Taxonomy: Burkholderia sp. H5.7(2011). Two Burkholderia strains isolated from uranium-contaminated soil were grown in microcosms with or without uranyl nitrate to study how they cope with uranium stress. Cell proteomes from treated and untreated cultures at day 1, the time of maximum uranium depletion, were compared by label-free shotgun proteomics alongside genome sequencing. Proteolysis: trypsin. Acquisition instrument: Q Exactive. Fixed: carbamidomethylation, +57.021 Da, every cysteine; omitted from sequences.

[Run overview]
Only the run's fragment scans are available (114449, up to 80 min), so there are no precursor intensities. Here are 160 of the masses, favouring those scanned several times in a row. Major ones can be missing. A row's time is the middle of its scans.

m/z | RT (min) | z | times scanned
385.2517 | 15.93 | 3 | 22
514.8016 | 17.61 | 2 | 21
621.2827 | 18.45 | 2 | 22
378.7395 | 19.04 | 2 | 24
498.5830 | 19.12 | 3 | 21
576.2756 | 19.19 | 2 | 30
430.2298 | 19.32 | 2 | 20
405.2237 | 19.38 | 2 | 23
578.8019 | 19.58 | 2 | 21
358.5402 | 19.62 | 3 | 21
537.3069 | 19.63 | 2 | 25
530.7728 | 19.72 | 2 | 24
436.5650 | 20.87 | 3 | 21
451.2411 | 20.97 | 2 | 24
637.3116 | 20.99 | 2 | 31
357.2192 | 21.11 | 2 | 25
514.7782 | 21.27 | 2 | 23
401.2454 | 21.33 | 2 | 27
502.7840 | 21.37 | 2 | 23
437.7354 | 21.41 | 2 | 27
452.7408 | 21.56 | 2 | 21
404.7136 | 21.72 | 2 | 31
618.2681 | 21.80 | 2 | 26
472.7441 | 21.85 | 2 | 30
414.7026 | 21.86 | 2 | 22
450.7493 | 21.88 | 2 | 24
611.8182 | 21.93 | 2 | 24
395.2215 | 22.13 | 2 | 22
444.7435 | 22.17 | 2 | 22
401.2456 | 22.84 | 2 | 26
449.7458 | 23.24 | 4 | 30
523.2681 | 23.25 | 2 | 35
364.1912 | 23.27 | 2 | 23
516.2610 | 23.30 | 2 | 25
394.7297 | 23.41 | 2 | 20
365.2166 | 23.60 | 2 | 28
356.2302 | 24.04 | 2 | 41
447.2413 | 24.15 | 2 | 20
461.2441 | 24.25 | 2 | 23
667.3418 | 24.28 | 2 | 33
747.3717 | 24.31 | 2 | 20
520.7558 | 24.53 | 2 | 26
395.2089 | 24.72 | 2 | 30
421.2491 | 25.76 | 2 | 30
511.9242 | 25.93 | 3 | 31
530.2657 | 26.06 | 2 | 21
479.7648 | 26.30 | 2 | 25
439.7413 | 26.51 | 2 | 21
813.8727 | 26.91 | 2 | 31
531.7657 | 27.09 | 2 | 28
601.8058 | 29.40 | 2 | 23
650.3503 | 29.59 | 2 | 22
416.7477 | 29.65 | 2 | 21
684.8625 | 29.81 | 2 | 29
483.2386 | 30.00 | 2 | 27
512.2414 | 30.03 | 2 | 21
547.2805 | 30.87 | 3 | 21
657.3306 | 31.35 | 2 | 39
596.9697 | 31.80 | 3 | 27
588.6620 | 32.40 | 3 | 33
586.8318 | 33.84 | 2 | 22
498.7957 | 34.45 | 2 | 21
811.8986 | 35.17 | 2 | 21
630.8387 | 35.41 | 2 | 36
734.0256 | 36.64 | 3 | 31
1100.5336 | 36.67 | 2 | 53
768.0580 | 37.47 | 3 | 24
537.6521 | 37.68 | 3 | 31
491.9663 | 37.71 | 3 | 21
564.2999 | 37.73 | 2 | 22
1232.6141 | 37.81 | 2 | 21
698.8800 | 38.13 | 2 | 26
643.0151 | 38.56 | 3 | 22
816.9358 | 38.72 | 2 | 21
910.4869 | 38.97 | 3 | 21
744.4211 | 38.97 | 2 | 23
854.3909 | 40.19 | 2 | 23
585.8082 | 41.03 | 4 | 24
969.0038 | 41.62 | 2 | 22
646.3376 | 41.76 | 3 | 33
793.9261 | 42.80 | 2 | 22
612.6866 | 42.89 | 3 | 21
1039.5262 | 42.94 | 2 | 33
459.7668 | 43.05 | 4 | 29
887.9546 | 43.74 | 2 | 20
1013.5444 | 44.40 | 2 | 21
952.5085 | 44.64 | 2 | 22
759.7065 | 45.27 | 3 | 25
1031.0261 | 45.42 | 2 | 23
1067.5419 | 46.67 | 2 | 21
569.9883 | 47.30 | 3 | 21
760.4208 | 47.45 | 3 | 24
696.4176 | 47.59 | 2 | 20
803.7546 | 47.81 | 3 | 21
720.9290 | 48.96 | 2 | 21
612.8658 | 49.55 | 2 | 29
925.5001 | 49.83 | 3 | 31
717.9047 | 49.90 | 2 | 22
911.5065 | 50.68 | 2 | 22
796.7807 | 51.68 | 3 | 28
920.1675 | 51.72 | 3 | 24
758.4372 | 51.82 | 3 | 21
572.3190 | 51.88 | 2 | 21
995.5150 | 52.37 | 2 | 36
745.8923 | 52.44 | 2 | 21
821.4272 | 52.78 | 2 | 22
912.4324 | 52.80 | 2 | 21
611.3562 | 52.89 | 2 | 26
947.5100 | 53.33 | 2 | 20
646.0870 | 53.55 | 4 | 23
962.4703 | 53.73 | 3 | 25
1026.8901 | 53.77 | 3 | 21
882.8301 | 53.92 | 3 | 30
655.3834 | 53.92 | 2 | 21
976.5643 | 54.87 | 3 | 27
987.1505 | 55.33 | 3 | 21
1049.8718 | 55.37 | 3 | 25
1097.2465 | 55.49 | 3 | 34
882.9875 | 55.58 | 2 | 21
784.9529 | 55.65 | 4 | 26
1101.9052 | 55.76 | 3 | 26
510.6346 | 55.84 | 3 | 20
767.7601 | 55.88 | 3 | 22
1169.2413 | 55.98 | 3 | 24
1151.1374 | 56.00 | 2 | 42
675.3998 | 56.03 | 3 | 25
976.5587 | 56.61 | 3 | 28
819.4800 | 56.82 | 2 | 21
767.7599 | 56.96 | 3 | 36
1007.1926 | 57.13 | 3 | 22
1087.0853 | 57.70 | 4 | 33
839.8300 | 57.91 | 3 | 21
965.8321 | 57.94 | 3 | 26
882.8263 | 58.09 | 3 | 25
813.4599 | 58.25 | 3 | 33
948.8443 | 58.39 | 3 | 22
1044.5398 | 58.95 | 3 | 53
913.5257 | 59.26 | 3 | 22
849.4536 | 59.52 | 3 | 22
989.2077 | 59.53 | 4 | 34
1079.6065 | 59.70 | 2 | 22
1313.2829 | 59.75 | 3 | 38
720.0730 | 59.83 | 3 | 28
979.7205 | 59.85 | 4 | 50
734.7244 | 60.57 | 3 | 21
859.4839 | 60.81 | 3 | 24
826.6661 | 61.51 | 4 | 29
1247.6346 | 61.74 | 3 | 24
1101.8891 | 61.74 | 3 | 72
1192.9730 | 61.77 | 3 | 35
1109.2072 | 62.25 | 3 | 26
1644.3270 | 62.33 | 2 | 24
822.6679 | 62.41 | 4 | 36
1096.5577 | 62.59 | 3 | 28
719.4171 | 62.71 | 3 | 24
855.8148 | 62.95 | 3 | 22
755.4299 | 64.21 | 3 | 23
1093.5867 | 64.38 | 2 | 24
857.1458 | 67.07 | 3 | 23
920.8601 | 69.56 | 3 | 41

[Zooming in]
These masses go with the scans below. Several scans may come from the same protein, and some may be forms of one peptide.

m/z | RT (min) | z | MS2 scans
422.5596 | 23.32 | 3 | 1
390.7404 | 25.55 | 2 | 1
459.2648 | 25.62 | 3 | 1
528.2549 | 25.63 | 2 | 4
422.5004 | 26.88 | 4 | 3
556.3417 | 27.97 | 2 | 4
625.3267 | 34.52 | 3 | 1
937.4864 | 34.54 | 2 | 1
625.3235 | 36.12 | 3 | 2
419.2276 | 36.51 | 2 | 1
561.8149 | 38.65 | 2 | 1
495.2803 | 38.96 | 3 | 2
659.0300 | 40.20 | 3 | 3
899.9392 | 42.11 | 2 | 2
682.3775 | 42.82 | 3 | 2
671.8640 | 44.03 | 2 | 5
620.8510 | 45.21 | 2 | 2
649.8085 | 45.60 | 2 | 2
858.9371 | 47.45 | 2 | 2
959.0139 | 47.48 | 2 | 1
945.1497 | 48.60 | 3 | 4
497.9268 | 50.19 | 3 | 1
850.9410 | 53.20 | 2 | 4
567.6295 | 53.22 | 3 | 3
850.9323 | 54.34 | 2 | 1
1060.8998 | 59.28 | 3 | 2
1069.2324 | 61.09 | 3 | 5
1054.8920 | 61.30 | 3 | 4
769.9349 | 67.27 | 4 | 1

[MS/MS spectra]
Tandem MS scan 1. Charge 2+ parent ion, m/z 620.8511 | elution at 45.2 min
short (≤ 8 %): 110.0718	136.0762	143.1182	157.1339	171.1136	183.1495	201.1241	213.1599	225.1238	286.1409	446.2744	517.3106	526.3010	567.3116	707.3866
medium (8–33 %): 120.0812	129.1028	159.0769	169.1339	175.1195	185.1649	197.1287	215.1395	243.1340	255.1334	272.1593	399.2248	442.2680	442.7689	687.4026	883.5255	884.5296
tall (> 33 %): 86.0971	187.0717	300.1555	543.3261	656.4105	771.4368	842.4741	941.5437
Explained peaks: 86.0971 is immonium L/I | 143.1182 is int. VA-28 | 159.0769 is a2 | 171.1136 is int. VA | 175.1195 is y1 | 185.1649 is int. LV-28 | 187.0717 is b2 | 197.1287 is int. LT-18 | 213.1599 is int. LV | 215.1395 is int. LT | 272.1593 is a3 | 286.1409 is int. VAD | 300.1555 is b3 | 399.2248 is b4 | 446.2744 is y4 | 526.3010 is y5-17 | 543.3261 is y5 | 656.4105 is y6 | 771.4368 is y7 | 842.4741 is y8 | 941.5437 is y9
Rank 1: DALVADLPGLTR (high, 99%)
Source protein: GTPase Der (engA, A0AA88Z3B6, Burkholderia cepacia)

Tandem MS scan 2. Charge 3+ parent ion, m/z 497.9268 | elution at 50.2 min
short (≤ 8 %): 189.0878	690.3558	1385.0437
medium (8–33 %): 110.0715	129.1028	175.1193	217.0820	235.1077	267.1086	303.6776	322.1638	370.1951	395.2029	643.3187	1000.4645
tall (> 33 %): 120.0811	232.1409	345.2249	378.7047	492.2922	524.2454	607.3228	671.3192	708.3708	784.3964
Explained peaks: 110.0715 is immonium H | 120.0811 is immonium F | 175.1193 is y1 | 189.0878 is int. TD-28 | 217.0820 is int. TD | 232.1409 is y2 | 267.1086 is int. HE | 345.2249 is y3 | 395.2029 is b4 | 492.2922 is y4 | 524.2454 is b5 | 607.3228 is y5 | 643.3187 is a6 | 671.3192 is b6 | 690.3558 is y6-18 | 708.3708 is y6 | 784.3964 is b7 | 1000.4645 is b9
Rank 1: SGLHEFLTDFIGR (high, 99%)
Source protein: Alpha-E domain-containing protein (DPR02_28235, A0AAQ0F993, Burkholderia cepacia)

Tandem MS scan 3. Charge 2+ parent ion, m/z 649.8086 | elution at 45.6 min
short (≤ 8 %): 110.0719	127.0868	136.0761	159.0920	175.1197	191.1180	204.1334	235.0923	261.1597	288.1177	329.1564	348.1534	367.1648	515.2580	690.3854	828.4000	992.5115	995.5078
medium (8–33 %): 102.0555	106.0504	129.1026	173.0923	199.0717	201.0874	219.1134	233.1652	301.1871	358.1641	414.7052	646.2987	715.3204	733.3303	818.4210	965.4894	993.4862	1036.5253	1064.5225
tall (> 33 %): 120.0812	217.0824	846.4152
Explained peaks: 102.0555 is immonium E | 106.0504 is y1 | 120.0812 is immonium F | 173.0923 is int. AE-28 | 191.1180 is int. FA-28 | 201.0874 is int. AE | 217.0824 is y2-18 | 219.1134 is int. FA | 233.1652 is int. LF-28 | 235.0923 is y2 | 261.1597 is int. LF | 288.1177 is y3-18 | 329.1564 is b3 | 348.1534 is int. FAE | 358.1641 is b7-18^2 | 367.1648 is b7^2 | 414.7052 is b8-18^2 | 515.2580 is b5 | 646.2987 is b6 | 715.3204 is b7-18 | 733.3303 is b7 | 818.4210 is a8 | 828.4000 is b8-18 | 846.4152 is b8 | 965.4894 is a9 | 993.4862 is b9 | 1036.5253 is a10 | 1064.5225 is b10
Rank 1: RGDSVMSLFAES (high, 99%)
Source protein: Ribose-phosphate pyrophosphokinase (prs, A0AAU8UFJ3, Burkholderia ubonensis)

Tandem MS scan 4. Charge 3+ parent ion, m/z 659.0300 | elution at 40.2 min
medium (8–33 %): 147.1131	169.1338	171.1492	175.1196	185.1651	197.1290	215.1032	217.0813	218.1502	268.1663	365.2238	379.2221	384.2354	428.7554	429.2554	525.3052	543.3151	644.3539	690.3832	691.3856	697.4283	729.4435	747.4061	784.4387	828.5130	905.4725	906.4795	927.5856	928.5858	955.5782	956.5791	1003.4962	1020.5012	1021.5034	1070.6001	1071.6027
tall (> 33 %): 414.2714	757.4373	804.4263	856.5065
Explained peaks: 147.1131 is y1 | 169.1338 is int. PV-28 | 197.1290 is int. PV | 215.1032 is int. VD | 217.0813 is int. DT | 218.1502 is y2 | 268.1663 is int. PVA | 379.2221 is b7^2 | 384.2354 is b4 | 414.2714 is y4 | 428.7554 is b8^2 | 429.2554 is b8^2 13C | 525.3052 is y5-18 | 543.3151 is y5 | 644.3539 is b6 | 690.3832 is y6 | 729.4435 is a7 | 747.4061 is y7 | 757.4373 is b7 | 804.4263 is y8 | 828.5130 is a8 | 856.5065 is b8 | 905.4725 is y9 | 906.4795 is b18-17^2 | 955.5782 is b9 | 1020.5012 is y10 | 1021.5034 is y10 13C | 1070.6001 is b10 | 1071.6027 is b10 13C
Rank 1: VGARPYLVVDTGGFEPVAK (high, 99%)
Source protein: GTPase Der (engA, A0AA88Z3B6, Burkholderia cepacia)

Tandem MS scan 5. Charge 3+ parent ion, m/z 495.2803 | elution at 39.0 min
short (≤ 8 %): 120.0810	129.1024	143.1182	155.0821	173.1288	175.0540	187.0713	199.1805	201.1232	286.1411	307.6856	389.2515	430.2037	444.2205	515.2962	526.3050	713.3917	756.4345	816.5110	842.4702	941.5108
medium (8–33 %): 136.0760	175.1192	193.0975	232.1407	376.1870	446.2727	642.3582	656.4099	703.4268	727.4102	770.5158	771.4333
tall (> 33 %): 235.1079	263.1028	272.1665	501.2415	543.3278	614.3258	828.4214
Relative to scan 1, the neutral mass is about 243.13 Da heavier. Recurring here: scan 1's y1, y4, y5, y6, y7 and y8. Moved by the same mass: scan 1's b2 to 430.2037 (b4 here), b4 to 642.3582 (b6 here).
Explained peaks: 155.0821 is int. PG | 175.1192 is y1 | 187.0713 is int. DA | 272.1665 is y5^2 | 286.1411 is int. VAD | 389.2515 is y3 | 430.2037 is b4 | 446.2727 is y4 | 543.3278 is y5 | 642.3582 is b6 | 656.4099 is y6 | 713.3917 is b7 | 771.4333 is y7 | 828.4214 is b8 | 842.4702 is y8 | 941.5108 is b9
Rank 1: SRDALVADLPGLTR (high, 99%)
Source protein: GTPase Der (engA, A0AA88Z3B6, Burkholderia cepacia)

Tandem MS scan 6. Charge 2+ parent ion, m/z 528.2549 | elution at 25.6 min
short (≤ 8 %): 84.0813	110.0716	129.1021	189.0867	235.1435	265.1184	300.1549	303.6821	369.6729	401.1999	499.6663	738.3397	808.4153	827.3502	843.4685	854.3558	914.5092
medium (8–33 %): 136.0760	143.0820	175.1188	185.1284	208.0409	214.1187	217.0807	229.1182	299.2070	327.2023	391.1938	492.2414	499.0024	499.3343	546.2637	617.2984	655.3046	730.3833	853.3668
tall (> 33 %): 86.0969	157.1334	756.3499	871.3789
Explained peaks: no assignments
Rank 1: no peptide assigned
Some peaks fit a peptide that may have been co-isolated: AAAIIAGANER, 2+, precursor 528.79. Ions: 143.0820 is b2 | 175.1188 is y1 | 214.1187 is b3 | 327.2023 is b4 | 546.2637 is y5 | 617.2984 is y6 | 730.3833 is y7 | 843.4685 is y8 | 914.5092 is y9

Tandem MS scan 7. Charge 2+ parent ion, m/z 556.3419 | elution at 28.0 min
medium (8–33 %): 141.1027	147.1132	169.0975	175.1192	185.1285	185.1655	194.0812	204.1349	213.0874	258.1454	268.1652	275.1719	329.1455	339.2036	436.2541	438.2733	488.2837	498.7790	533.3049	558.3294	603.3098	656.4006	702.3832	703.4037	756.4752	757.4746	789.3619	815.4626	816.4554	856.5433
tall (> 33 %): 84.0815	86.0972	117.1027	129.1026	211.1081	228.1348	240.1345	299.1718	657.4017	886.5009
Explained peaks: no assignments
Rank 1: no confident match

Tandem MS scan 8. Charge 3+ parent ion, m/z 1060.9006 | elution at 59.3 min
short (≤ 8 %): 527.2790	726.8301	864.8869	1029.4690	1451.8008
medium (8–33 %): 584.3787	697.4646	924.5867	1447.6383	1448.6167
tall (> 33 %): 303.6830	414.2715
Explained peaks: 414.2715 is y4 | 584.3787 is y6 | 697.4646 is y7 | 924.5867 is y9 | 1447.6383 is b14
Rank 1: SSHDGLM[+15.9949]VFTGNANPALAQEVVNILGIPLGK at M+2 (very low, 20%); or SSHDGLM[+15.9949]VFTGN[+0.9840]ANPALAQEVVNILGIPLGK at M+1 (very low, 20%); or SSHDGLM[+15.9949]VFTGNAN[+0.9840]PALAQEVVNILGIPLGK at M+1 (very low, 15%)
Deamidation and a 13C precursor both add about 1 Da.
Source protein: a variant or close relative of Ribose-phosphate pyrophosphokinase (prs, A0AAU8UFJ3, Burkholderia ubonensis), if the peptide is right

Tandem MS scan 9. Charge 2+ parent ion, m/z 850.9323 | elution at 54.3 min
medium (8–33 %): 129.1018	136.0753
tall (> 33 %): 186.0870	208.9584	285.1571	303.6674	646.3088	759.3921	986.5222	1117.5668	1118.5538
Explained peaks: 186.0870 is b2 | 285.1571 is b3 | 646.3088 is y6 | 759.3921 is y7 | 986.5222 is y9 | 1117.5668 is y10
Rank 1: ANVAEVMNIIGEVEGR (fairly high, 90%)
Source protein: Ribose-phosphate pyrophosphokinase (prs, A0AAU8UFJ3, Burkholderia ubonensis)

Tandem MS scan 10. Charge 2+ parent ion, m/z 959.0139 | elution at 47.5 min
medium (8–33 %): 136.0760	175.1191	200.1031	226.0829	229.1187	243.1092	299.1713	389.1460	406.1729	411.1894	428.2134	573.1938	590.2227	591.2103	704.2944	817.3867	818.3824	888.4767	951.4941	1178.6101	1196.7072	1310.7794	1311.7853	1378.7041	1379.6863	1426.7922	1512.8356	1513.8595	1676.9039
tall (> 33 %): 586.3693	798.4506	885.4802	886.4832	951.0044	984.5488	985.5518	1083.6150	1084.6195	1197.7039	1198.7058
Explained peaks: 136.0760 is immonium Y | 175.1191 is y1 | 226.0829 is b2-17 | 243.1092 is b2 | 389.1460 is b3-17 | 406.1729 is b3 | 586.3693 is y6 | 590.2227 is b5-18 | 591.2103 is b5-17 | 704.2944 is b6-17 | 798.4506 is y8 | 885.4802 is y9 | 984.5488 is y10 | 1083.6150 is y11 | 1196.7072 is y12
Rank 1: QNYSDLLVVSPDVGGVVR (high, 99%)
Source protein: Ribose-phosphate pyrophosphokinase (prs, A0AAU8UFJ3, Burkholderia ubonensis)

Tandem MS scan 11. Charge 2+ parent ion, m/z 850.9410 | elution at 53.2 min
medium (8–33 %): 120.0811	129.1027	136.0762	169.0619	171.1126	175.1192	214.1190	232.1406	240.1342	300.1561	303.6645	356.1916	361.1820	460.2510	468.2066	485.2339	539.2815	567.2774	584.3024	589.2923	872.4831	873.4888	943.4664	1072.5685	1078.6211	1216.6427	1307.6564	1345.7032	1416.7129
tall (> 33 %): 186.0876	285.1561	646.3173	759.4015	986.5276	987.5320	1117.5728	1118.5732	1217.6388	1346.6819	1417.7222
The same precursor as scan 9. Recurring here: that scan's b2, b3, y6, y7, y9 and y10.
Explained peaks: 169.0619 is b2-17 | 171.1126 is int. VA | 175.1192 is y1 | 186.0876 is b2 | 214.1190 is int. NV | 232.1406 is y2 | 285.1561 is b3 | 300.1561 is int. VAE | 356.1916 is b4 | 361.1820 is y3 | 460.2510 is y4 | 468.2066 is b5-17 | 485.2339 is b5 | 567.2774 is b6-17 | 584.3024 is b6 | 589.2923 is y5 | 646.3173 is y6 | 759.4015 is y7 | 872.4831 is y8 | 873.4888 is y8 13C | 986.5276 is y9 | 1117.5728 is y10 | 1216.6427 is y11 | 1416.7129 is y13
Rank 1: ANVAEVMNIIGEVEGR (high, 99%)
Source protein: Ribose-phosphate pyrophosphokinase (prs, A0AAU8UFJ3, Burkholderia ubonensis)

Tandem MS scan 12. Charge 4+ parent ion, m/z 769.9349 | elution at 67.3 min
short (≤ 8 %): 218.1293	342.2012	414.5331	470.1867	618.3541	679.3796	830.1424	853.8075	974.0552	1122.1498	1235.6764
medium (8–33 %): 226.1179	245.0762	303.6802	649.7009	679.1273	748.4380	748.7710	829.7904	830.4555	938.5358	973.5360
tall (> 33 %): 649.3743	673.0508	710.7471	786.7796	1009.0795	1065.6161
Explained peaks: no assignments
Rank 1: no peptide assigned

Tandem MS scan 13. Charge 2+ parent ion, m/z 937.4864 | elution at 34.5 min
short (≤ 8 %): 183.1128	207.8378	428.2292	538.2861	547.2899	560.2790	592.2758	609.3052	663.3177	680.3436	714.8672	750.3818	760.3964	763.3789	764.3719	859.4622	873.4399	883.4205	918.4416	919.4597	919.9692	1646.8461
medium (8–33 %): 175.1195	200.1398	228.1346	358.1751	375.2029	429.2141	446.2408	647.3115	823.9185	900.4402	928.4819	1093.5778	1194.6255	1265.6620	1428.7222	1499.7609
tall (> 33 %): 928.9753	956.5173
Explained peaks: 175.1195 is y1 | 200.1398 is a2 | 228.1346 is b2 | 358.1751 is b3-17 | 375.2029 is b3 | 428.2292 is b4-18 | 429.2141 is b4-17 | 446.2408 is b4 | 538.2861 is y11-18^2 | 547.2899 is y11^2 | 560.2790 is y6 | 592.2758 is b5-17 | 609.3052 is b5 | 647.3115 is y7 | 663.3177 is b6-17 | 680.3436 is b6 | 714.8672 is b14^2 | 750.3818 is b15^2 | 760.3964 is y8 | 763.3789 is b7-18 | 823.9185 is y16^2 | 859.4622 is y9 | 900.4402 is b8-18 | 918.4416 is b8 | 928.4819 is parent-18^2 | 928.9753 is parent-17^2 | 956.5173 is y10 | 1093.5778 is y11 | 1194.6255 is y12 | 1265.6620 is y13 | 1428.7222 is b14 | 1499.7609 is b15
Rank 1: QVFAYATHPVLSGGAAER (high, 99%)
Source protein: Ribose-phosphate pyrophosphokinase (prs, A0AAU8UFJ3, Burkholderia ubonensis)

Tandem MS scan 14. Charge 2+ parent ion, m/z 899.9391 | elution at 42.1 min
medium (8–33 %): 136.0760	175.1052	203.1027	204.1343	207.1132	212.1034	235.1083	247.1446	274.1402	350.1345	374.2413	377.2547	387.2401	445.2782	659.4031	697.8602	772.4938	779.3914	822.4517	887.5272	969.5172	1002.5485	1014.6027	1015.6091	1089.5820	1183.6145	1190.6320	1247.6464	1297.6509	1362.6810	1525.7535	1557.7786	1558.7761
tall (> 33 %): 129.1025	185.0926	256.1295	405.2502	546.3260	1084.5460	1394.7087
Explained peaks: 129.1025 is y1-18 | 136.0760 is immonium Y | 175.1052 is a2 | 185.0926 is b2-18 | 203.1027 is b2 | 204.1343 is y2 | 207.1132 is int. AY-28 | 235.1083 is int. AY | 256.1295 is b3-18 | 274.1402 is b3 | 350.1345 is int. AYD | 374.2413 is y4 | 445.2782 is y5 | 546.3260 is y6 | 659.4031 is y7 | 772.4938 is y8 | 887.5272 is y9 | 1002.5485 is y10 | 1089.5820 is y11 | 1190.6320 is y12 | 1247.6464 is y13 | 1362.6810 is y14 | 1525.7535 is y15
Rank 1: TTAYDGTSDDLLTAGLGK (high, 99%)
Source protein: a variant or close relative of D-(-)-3-hydroxybutyrate oligomer hydrolase (WJ35_07820, A0A119UVU7, Burkholderia ubonensis)
Probably mixed in: KLYPNVDFYSGIVQR, 2+, precursor 899.98. Ions: 405.2502 is b3 | 822.4517 is y7 | 969.5172 is y8 | 1084.5460 is y9 | 1183.6145 is y10 | 1297.6509 is y11 | 1394.7087 is y12 | 1557.7786 is y13

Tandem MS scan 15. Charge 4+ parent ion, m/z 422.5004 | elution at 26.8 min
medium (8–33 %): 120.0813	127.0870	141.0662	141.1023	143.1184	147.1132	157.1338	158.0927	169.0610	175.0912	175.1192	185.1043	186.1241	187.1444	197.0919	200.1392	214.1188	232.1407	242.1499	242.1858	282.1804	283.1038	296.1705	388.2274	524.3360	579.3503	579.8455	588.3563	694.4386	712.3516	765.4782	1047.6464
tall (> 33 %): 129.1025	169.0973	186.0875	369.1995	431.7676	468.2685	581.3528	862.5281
Explained peaks: 141.1023 is int. PA-28 | 158.0927 is y1-17 | 169.0973 is int. PA | 175.1192 is y1 | 185.1043 is y3^2 | 186.0875 is int. NA | 186.1241 is a2 | 197.0919 is b2-17 | 214.1188 is b2 | 232.1407 is y2 | 242.1499 is int. LQ | 282.1804 is int. PAI | 369.1995 is y3 | 431.7676 is y8^2 | 468.2685 is y4 | 579.8455 is y11-17^2 | 581.3528 is y5 | 588.3563 is y11^2 | 694.4386 is y6 | 765.4782 is y7 | 862.5281 is y8 | 1047.6464 is y10
Rank 1: VNANLQGKPAIIVHGR (high, 99%)
Source protein: D-(-)-3-hydroxybutyrate oligomer hydrolase (WJ35_07820, A0A119UVU7, Burkholderia ubonensis)

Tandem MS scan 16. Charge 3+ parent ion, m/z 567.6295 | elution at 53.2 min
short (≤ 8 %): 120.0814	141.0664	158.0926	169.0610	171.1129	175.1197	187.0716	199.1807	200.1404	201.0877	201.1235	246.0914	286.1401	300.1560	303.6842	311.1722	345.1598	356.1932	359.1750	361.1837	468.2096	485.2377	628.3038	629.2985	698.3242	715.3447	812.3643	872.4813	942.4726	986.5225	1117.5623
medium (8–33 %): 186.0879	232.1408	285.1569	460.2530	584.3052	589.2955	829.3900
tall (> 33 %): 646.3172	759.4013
The same neutral mass as scan 11, at another charge and at about the same time. Shared peaks include that scan's y3, y4, y5, y6, y7, y8, y9 and y10.
Explained peaks: 158.0926 is a2 | 169.0610 is b2-17 | 171.1129 is int. VA | 175.1197 is y1 | 186.0879 is b2 | 187.0716 is int. GE | 201.0877 is int. AE | 232.1408 is y2 | 246.0914 is int. MN | 285.1569 is b3 | 286.1401 is int. GEV | 300.1560 is int. VAE | 345.1598 is int. VMN | 356.1932 is b4 | 359.1750 is int. MNI | 361.1837 is y3 | 460.2530 is y4 | 468.2096 is b5-17 | 485.2377 is b5 | 584.3052 is b6 | 589.2955 is y5 | 628.3038 is y6-18 | 646.3172 is y6 | 698.3242 is b7-17 | 715.3447 is b7 | 759.4013 is y7 | 812.3643 is b8-17 | 829.3900 is b8 | 872.4813 is y8 | 942.4726 is b9 | 986.5225 is y9 | 1117.5623 is y10
Rank 1: ANVAEVMNIIGEVEGR (high, 99%)
Source protein: Ribose-phosphate pyrophosphokinase (prs, A0AAU8UFJ3, Burkholderia ubonensis)

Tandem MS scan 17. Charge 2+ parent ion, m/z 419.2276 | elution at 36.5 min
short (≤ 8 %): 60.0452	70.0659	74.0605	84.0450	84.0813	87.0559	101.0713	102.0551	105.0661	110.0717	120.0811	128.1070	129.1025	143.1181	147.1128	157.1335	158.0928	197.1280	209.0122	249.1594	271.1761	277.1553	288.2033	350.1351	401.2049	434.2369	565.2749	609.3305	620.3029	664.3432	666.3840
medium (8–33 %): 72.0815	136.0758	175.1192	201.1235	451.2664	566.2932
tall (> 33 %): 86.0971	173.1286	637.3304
Explained peaks: 60.0452 is a1 | 86.0971 is immonium L/I | 136.0758 is immonium Y | 158.0928 is y1-17 | 173.1286 is a2 | 175.1192 is y1 | 201.1235 is b2 | 249.1594 is int. YL-28 | 271.1761 is y2-17 | 277.1553 is int. YL | 288.2033 is y2 | 350.1351 is int. ADY | 434.2369 is y3-17 | 451.2664 is y3 | 566.2932 is y4 | 620.3029 is y5-17 | 637.3304 is y5
Rank 1: SIADYLR (high, 99%)
Source protein: GTPase Der (engA, A0AA88Z3B6, Burkholderia cepacia)

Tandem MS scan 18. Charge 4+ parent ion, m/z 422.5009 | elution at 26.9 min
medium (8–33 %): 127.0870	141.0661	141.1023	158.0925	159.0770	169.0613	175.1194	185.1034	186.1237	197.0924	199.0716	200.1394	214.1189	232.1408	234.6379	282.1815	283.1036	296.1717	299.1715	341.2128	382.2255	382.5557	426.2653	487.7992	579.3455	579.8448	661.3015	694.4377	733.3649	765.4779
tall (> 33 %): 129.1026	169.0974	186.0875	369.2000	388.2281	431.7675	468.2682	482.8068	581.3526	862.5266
Same precursor as scan 15 and at about the same time. Recurring here: scan 15's y3, y3^2, y4, y5, y6, y7, y8 and y8^2.
Explained peaks: 141.1023 is int. PA-28 | 158.0925 is y1-17 | 169.0974 is int. PA | 175.1194 is y1 | 185.1034 is y3^2 | 186.0875 is int. NA | 186.1237 is a2 | 197.0924 is b2-17 | 214.1189 is b2 | 232.1408 is y2 | 234.6379 is y4^2 | 282.1815 is int. PAI | 299.1715 is int. ANL | 369.2000 is y3 | 431.7675 is y8^2 | 468.2682 is y4 | 579.8448 is y11-17^2 | 581.3526 is y5 | 694.4377 is y6 | 765.4779 is y7 | 862.5266 is y8
Rank 1: VNANLQGKPAIIVHGR (high, 99%)
Source protein: D-(-)-3-hydroxybutyrate oligomer hydrolase (WJ35_07820, A0A119UVU7, Burkholderia ubonensis)

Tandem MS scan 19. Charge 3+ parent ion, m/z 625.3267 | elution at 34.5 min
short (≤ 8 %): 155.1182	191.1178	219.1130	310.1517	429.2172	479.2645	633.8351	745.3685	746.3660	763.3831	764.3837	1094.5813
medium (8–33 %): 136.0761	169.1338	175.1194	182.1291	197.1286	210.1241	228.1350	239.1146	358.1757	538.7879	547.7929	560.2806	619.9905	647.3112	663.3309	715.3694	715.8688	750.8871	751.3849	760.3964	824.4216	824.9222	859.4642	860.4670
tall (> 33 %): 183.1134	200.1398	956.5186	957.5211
Same neutral mass as scan 13, at another charge and at about the same time. Shared peaks include scan 13's b2, y1, y6, y7, y8, y9 and y10.
Explained peaks: 136.0761 is immonium Y | 169.1338 is int. PV-28 | 175.1194 is y1 | 191.1178 is int. FA-28 | 197.1286 is int. PV | 200.1398 is a2 | 210.1241 is b2-18 | 219.1130 is int. FA | 228.1350 is b2 | 239.1146 is int. TH | 310.1517 is int. ATH | 358.1757 is b3-17 | 429.2172 is b4-17 | 560.2806 is y6 | 647.3112 is y7 | 760.3964 is y8 | 763.3831 is b7-18 | 859.4642 is y9 | 860.4670 is y9 13C | 956.5186 is y10
Rank 1: QVFAYATHPVLSGGAAER (fairly high, 90%)
Source protein: Ribose-phosphate pyrophosphokinase (prs, A0AAU8UFJ3, Burkholderia ubonensis)

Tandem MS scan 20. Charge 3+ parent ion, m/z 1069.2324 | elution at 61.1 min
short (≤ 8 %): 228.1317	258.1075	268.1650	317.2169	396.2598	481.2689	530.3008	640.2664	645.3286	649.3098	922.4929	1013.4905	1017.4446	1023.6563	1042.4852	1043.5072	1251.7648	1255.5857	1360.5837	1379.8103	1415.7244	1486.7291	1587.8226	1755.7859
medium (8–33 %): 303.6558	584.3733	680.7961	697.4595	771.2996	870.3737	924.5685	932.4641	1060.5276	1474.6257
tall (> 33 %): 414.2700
Explained peaks: 228.1317 is int. NI | 258.1075 is int. QE | 268.1650 is int. GIP | 317.2169 is y3 | 396.2598 is y4-18 | 414.2700 is y4 | 584.3733 is y6 | 640.2664 is b6 | 680.7961 is b13^2 | 697.4595 is y7 | 771.2996 is b7 | 870.3737 is b8 | 1017.4446 is b9 | 1023.6563 is y10 | 1042.4852 is b20^2 | 1251.7648 is y12 | 1360.5837 is b13 | 1379.8103 is y13 | 1474.6257 is b14 | 1755.7859 is b17
Rank 1: [+43.0058]-SSHDGLMVFTGNANPALAQEVVNILGIPLGK (medium, 70%)
Source protein: a variant or close relative of Ribose-phosphate pyrophosphokinase (prs, A0AAU8UFJ3, Burkholderia ubonensis), if the peptide is right

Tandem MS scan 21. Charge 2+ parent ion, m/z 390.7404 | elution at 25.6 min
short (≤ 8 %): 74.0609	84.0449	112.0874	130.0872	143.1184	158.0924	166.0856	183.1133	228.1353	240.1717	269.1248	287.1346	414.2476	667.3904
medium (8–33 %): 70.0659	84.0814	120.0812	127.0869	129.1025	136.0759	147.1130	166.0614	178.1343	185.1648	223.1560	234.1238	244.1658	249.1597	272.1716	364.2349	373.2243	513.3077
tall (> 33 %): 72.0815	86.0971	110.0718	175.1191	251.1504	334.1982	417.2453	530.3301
Explained peaks: no assignments
Rank 1: no peptide assigned

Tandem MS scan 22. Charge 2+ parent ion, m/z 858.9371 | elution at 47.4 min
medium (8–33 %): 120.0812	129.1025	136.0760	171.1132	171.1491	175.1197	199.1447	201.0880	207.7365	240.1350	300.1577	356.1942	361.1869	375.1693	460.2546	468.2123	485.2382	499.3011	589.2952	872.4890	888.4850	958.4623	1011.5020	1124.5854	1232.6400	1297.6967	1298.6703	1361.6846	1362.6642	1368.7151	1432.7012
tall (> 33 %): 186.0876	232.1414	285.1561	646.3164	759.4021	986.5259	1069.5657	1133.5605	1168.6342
Compared with scan 11, the neutral mass is about 15.99 Da heavier. Recurring here: that scan's y2, y3, y4, y5, y6, y7, y8 and y9. Moved by the same mass: that scan's y10 to 1133.5605, y11 to 1232.6400, y13 to 1432.7012.
Explained peaks: 171.1132 is int. VA | 175.1197 is y1 | 186.0876 is b2 | 201.0880 is int. AE | 232.1414 is y2 | 285.1561 is b3 | 300.1577 is int. VAE | 356.1942 is b4 | 361.1869 is y3 | 375.1693 is int. M[+15.9949]NI | 460.2546 is y4 | 468.2123 is b5-17 | 485.2382 is b5 | 589.2952 is y5 | 646.3164 is y6 | 759.4021 is y7 | 872.4890 is y8 | 958.4623 is b9 | 986.5259 is y9 | 1069.5657 is y10-64 | 1133.5605 is y10 | 1168.6342 is y11-64 | 1232.6400 is y11 | 1361.6846 is y12 | 1368.7151 is y13-64 | 1432.7012 is y13
Rank 1: ANVAEVM[+15.9949]NIIGEVEGR (high, 99%)
Source protein: Ribose-phosphate pyrophosphokinase (prs, A0AAU8UFJ3, Burkholderia ubonensis)

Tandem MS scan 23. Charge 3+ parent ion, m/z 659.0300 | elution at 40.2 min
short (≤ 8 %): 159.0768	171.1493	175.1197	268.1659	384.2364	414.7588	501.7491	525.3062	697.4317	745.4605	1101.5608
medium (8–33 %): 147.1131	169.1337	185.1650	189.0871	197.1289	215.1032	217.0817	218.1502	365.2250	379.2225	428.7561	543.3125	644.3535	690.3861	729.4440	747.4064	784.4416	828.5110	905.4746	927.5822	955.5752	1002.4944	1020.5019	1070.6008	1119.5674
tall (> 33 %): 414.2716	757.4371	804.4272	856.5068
The same precursor as scan 4 and at about the same time. Shared peaks include that scan's y2, y4, y5, y6, y7, y8, y9 and y10.
Explained peaks: 147.1131 is y1 | 159.0768 is int. TG | 169.1337 is int. PV-28 | 189.0871 is int. DT-28 | 197.1289 is int. PV | 215.1032 is int. VD | 217.0817 is int. DT | 218.1502 is y2 | 268.1659 is int. PVA | 379.2225 is b7^2 | 384.2364 is b4 | 414.2716 is y4 | 428.7561 is b8^2 | 501.7491 is y10-18^2 | 525.3062 is y5-18 | 543.3125 is y5 | 644.3535 is b6 | 690.3861 is y6 | 729.4440 is a7 | 747.4064 is y7 | 757.4371 is b7 | 804.4272 is y8 | 828.5110 is a8 | 856.5068 is b8 | 905.4746 is y9 | 927.5822 is a9 | 955.5752 is b9 | 1002.4944 is y10-18 | 1020.5019 is y10 | 1070.6008 is b10 | 1101.5608 is y11-18 | 1119.5674 is y11
Rank 1: VGARPYLVVDTGGFEPVAK (high, 99%)
Source protein: GTPase Der (engA, A0AA88Z3B6, Burkholderia cepacia)

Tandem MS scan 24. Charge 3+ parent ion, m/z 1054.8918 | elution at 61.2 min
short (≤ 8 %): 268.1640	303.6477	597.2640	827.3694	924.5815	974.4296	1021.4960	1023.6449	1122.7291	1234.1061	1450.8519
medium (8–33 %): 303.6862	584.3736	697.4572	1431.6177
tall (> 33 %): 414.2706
Explained peaks: 268.1640 is int. GIP | 414.2706 is y4 | 584.3736 is y6 | 597.2640 is b6 | 697.4572 is y7 | 827.3694 is b8 | 924.5815 is y9 | 974.4296 is b9 | 1023.6449 is y10 | 1122.7291 is y11 | 1431.6177 is b14 | 1450.8519 is y14
Rank 1: SSHDGLMVFTGNANPALAQEVVNILGIPLGK (fairly high, 90%)
Source protein: a variant or close relative of Ribose-phosphate pyrophosphokinase (prs, A0AAU8UFJ3, Burkholderia ubonensis)

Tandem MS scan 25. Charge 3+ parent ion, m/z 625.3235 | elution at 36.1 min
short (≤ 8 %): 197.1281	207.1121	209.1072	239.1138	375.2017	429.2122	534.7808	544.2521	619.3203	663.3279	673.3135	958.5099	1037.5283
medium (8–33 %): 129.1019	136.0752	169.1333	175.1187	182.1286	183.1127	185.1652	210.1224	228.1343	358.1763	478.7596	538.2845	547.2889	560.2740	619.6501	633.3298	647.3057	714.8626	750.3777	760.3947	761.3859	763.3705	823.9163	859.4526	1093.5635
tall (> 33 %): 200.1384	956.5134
The same neutral mass as scan 13, at another charge, but 2 min later. Recurring here: that scan's y6, y7, y8, y9, y10, y11, y11^2 and y16^2.
Explained peaks: 136.0752 is immonium Y | 169.1333 is int. PV-28 | 175.1187 is y1 | 197.1281 is int. PV | 200.1384 is a2 | 210.1224 is b2-18 | 228.1343 is b2 | 239.1138 is int. TH | 358.1763 is b3-17 | 375.2017 is b3 | 429.2122 is b4-17 | 478.7596 is y10^2 | 538.2845 is y11-18^2 | 547.2889 is y11^2 | 560.2740 is y6 | 619.3203 is parent-18^3 | 619.6501 is parent-17^3 | 633.3298 is y13^2 | 647.3057 is y7 | 714.8626 is b14^2 | 750.3777 is b15^2 | 760.3947 is y8 | 763.3705 is b7-18 | 823.9163 is y16^2 | 859.4526 is y9 | 956.5134 is y10 | 1093.5635 is y11
Rank 1: QVFAYATHPVLSGGAAER (high, 99%)
Source protein: Ribose-phosphate pyrophosphokinase (prs, A0AAU8UFJ3, Burkholderia ubonensis)

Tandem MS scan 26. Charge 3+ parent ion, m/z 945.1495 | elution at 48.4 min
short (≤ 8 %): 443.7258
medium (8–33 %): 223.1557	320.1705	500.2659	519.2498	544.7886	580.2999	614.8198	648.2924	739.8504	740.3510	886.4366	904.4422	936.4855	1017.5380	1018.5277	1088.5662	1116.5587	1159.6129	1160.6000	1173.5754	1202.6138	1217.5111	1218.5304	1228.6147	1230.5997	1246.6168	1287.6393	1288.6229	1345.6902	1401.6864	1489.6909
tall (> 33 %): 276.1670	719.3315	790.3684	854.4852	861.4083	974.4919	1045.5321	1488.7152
Explained peaks: 276.1670 is y2 | 320.1705 is b2 | 443.7258 is b8-18^2 | 500.2659 is b9-18^2 | 519.2498 is y4 | 544.7886 is b10^2 | 580.2999 is b11^2 | 614.8198 is b12-18^2 | 648.2924 is y5 | 719.3315 is y6 | 790.3684 is y7 | 861.4083 is y8 | 886.4366 is b8-18 | 904.4422 is b8 | 974.4919 is y9 | 1017.5380 is b9 | 1045.5321 is y10 | 1088.5662 is b10 | 1116.5587 is y11 | 1159.6129 is b11 | 1173.5754 is y12 | 1228.6147 is b12-18 | 1230.5997 is y13 | 1287.6393 is y14 | 1345.6902 is b13 | 1401.6864 is y15 | 1488.7152 is y16
Rank 1: YRPGDITTIAASVSNGGGAALAAAEQDTR (high, 99%)
Source protein: D-(-)-3-hydroxybutyrate oligomer hydrolase (WJ35_07820, A0A119UVU7, Burkholderia ubonensis)

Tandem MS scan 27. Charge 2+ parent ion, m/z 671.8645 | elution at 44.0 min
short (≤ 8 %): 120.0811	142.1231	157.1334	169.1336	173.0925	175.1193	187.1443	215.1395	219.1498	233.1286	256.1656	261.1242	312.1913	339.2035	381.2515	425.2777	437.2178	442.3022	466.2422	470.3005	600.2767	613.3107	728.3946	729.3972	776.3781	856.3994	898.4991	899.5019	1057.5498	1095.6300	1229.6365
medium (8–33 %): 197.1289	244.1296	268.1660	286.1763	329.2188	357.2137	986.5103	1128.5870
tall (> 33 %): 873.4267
Explained peaks: 120.0811 is immonium F | 173.0925 is int. TA | 175.1193 is y1 | 187.1443 is a2 | 197.1289 is b2-18 | 215.1395 is b2 | 233.1286 is int. PY-28 | 244.1296 is int. TAA | 256.1656 is int. AAI | 261.1242 is int. PY | 268.1660 is b3-18 | 286.1763 is b3 | 329.2188 is a4 | 339.2035 is b4-18 | 357.2137 is b4 | 437.2178 is y7^2 | 442.3022 is a5 | 466.2422 is y4 | 470.3005 is b5 | 613.3107 is y5 | 776.3781 is y6 | 856.3994 is y7-17 | 873.4267 is y7 | 986.5103 is y8 | 1057.5498 is y9 | 1128.5870 is y10 | 1229.6365 is y11
Rank 1: ITAAIPYFGYAR (high, 99%)
Source protein: Ribose-phosphate pyrophosphokinase (prs, A0AAU8UFJ3, Burkholderia ubonensis)

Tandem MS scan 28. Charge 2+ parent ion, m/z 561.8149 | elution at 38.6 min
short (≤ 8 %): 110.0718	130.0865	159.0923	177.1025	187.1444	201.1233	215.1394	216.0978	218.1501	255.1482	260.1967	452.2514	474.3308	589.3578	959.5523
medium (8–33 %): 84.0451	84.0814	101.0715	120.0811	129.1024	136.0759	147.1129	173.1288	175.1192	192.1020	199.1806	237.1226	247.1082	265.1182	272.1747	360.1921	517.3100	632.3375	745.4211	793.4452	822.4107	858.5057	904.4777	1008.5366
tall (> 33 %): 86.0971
Explained peaks: 86.0971 is immonium L/I | 136.0759 is immonium Y | 175.1192 is y1 | 187.1444 is int. TL-28 | 215.1394 is int. TL | 237.1226 is a2 | 247.1082 is b2-18 | 265.1182 is b2 | 360.1921 is b3-18 | 517.3100 is y5 | 632.3375 is y6 | 745.4211 is y7 | 858.5057 is y8 | 959.5523 is y9
Rank 1: YTLIDTAGLR (high, 99%)
Source protein: GTPase Der (engA, A0AA88Z3B6, Burkholderia cepacia)
Probably mixed in: ISQGFDTLLK, 2+, precursor 561.31. Ions: 147.1129 is y1 | 201.1233 is b2 | 260.1967 is y2 | 474.3308 is y4 | 589.3578 is y5 | 793.4452 is y7 | 1008.5366 is y9

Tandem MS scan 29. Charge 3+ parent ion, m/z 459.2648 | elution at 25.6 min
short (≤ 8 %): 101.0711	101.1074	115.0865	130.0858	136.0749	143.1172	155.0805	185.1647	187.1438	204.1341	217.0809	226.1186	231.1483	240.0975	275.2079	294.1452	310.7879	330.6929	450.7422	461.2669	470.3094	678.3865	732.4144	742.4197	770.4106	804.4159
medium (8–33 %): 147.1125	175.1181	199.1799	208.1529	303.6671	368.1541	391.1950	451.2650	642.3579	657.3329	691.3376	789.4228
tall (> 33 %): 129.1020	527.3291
Explained peaks: no assignments
Rank 1: no confident match

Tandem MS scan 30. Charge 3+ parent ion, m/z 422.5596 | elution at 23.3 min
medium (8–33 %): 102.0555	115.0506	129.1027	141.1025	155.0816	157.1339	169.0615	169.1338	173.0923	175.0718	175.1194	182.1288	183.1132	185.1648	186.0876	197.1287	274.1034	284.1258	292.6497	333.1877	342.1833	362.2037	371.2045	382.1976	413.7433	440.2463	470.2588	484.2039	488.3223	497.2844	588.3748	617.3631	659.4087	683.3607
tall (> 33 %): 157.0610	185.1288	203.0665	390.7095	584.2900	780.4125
Explained peaks: 157.1339 is int. AL-28 | 169.1338 is int. VP-28 | 175.0718 is a2 | 175.1194 is y1 | 185.1288 is int. AL | 197.1287 is int. VP | 203.0665 is b2 | 274.1034 is b3 | 292.6497 is y5^2 | 333.1877 is y3 | 342.1833 is y6^2 | 382.1976 is y7-17^2 | 390.7095 is y7^2 | 440.2463 is y8^2 | 584.2900 is y5 | 683.3607 is y6 | 780.4125 is y7
Rank 1: SDALVPVNHASR (high, 99%)
Source protein: D-(-)-3-hydroxybutyrate oligomer hydrolase (WJ35_07820, A0A119UVU7, Burkholderia ubonensis)

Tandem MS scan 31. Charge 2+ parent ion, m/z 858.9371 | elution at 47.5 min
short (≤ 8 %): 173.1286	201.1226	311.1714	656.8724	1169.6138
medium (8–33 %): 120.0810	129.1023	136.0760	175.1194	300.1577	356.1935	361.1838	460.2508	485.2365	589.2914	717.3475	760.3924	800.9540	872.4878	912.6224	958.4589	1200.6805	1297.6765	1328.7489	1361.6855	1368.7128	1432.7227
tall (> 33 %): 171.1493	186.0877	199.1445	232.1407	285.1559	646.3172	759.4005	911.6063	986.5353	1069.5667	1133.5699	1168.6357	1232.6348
The same precursor as scan 22 and at about the same time. Recurring here: scan 22's y6, y7, y8, y9, y10, y11, y12 and y13.
Explained peaks: 175.1194 is y1 | 186.0877 is b2 | 232.1407 is y2 | 285.1559 is b3 | 300.1577 is int. VAE | 356.1935 is b4 | 361.1838 is y3 | 460.2508 is y4 | 485.2365 is b5 | 589.2914 is y5 | 646.3172 is y6 | 759.4005 is y7 | 872.4878 is y8 | 958.4589 is b9 | 986.5353 is y9 | 1069.5667 is y10-64 | 1133.5699 is y10 | 1168.6357 is y11-64 | 1232.6348 is y11 | 1297.6765 is y12-64 | 1361.6855 is y12 | 1368.7128 is y13-64 | 1432.7227 is y13
Rank 1: ANVAEVM[+15.9949]NIIGEVEGR (high, 99%)
Source protein: Ribose-phosphate pyrophosphokinase (prs, A0AAU8UFJ3, Burkholderia ubonensis)

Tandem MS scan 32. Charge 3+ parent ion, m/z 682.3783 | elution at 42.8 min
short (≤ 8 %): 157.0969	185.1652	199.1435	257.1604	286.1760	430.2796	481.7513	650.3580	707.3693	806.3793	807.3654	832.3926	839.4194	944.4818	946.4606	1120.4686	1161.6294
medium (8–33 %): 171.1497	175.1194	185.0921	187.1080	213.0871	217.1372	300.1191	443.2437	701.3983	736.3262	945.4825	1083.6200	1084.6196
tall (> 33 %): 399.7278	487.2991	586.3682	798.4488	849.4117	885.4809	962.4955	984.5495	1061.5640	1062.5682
Against scan 10, this peptide measures about 128.10 Da heavier. The peaks in common include that scan's y1, y6, y8, y9, y10 and y11.
Explained peaks: 157.0969 is int. VG | 171.1497 is int. VV-28 | 175.1194 is y1 | 185.0921 is int. SP | 187.1080 is int. VS | 199.1435 is int. VV | 213.0871 is int. PD | 257.1604 is b2 | 286.1760 is int. VVS | 300.1191 is int. SPD | 399.7278 is y8^2 | 430.2796 is y4 | 443.2437 is y9^2 | 481.7513 is b8^2 | 487.2991 is y5 | 586.3682 is y6 | 701.3983 is y7 | 736.3262 is b6 | 798.4488 is y8 | 832.3926 is b7-17 | 849.4117 is b7 | 885.4809 is y9 | 944.4818 is b8-18 | 962.4955 is b8 | 984.5495 is y10 | 1061.5640 is b9 | 1062.5682 is b9 13C | 1083.6200 is y11 | 1084.6196 is y11 13C
Rank 1: KQNYSDLLVVSPDVGGVVR (high, 99%)
Source protein: Ribose-phosphate pyrophosphokinase (prs, A0AAU8UFJ3, Burkholderia ubonensis)

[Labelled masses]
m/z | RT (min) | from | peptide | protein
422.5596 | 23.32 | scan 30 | SDALVPVNHASR | D-(-)-3-hydroxybutyrate oligomer hydrolase (A0A119UVU7)
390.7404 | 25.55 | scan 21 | unknown | -
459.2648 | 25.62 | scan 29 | unknown | -
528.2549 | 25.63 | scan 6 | unknown | -
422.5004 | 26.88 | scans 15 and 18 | VNANLQGKPAIIVHGR | D-(-)-3-hydroxybutyrate oligomer hydrolase (A0A119UVU7)
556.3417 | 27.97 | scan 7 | unknown | -
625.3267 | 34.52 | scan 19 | QVFAYATHPVLSGGAAER | prs
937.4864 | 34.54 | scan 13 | QVFAYATHPVLSGGAAER | prs
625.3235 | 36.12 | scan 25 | QVFAYATHPVLSGGAAER | prs
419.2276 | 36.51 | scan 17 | SIADYLR | engA
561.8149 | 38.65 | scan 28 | YTLIDTAGLR | engA
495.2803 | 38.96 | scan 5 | SRDALVADLPGLTR | engA
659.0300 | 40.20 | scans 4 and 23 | VGARPYLVVDTGGFEPVAK | engA
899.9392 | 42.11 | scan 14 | TTAYDGTSDDLLTAGLGK | a variant or close relative of D-(-)-3-hydroxybutyrate oligomer hydrolase (A0A119UVU7)
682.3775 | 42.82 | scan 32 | KQNYSDLLVVSPDVGGVVR | prs
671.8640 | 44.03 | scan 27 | ITAAIPYFGYAR | prs
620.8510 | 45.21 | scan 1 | DALVADLPGLTR | engA
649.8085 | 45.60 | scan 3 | RGDSVMSLFAES | prs
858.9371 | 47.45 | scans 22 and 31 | ANVAEVM[+15.9949]NIIGEVEGR | prs
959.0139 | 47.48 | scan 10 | QNYSDLLVVSPDVGGVVR | prs
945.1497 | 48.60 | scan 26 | YRPGDITTIAASVSNGGGAALAAAEQDTR | D-(-)-3-hydroxybutyrate oligomer hydrolase (A0A119UVU7)
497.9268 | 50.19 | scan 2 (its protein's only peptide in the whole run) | SGLHEFLTDFIGR | Alpha-E domain-containing protein (A0AAQ0F993) (rests on one peptide)
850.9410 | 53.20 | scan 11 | ANVAEVMNIIGEVEGR | prs
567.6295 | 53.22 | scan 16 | ANVAEVMNIIGEVEGR | prs
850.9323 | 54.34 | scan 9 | ANVAEVMNIIGEVEGR | prs
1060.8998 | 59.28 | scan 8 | SSHDGLM[+15.9949]VFTGNANPALAQEVVNILGIPLGK at M+2 (only a guess) | a variant or close relative of prs, if the peptide is right
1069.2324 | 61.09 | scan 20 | [+43.0058]-SSHDGLMVFTGNANPALAQEVVNILGIPLGK (uncertain) | a variant or close relative of prs, if the peptide is right
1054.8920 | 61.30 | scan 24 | SSHDGLMVFTGNANPALAQEVVNILGIPLGK | a variant or close relative of prs
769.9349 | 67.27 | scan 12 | unknown | -

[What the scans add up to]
- Scans 1, 4, 5, 17, 23 and 28: 5 peptides of GTPase Der (engA, A0AA88Z3B6, Burkholderia cepacia). These scans cover residues 25-38, 47-65, 102-108 and 229-238 of its 445 residues.
- Scans 3, 9, 10, 11, 13, 16, 19, 22, 24, 25, 27, 31 and 32: 7 peptides of Ribose-phosphate pyrophosphokinase (prs, A0AAU8UFJ3, Burkholderia ubonensis) or of its close relatives. Scans 8 and 20 may belong here too.
- Scans 14, 15, 18, 26 and 30: 4 peptides of D-(-)-3-hydroxybutyrate oligomer hydrolase (WJ35_07820, A0A119UVU7, Burkholderia ubonensis) or of its close relatives.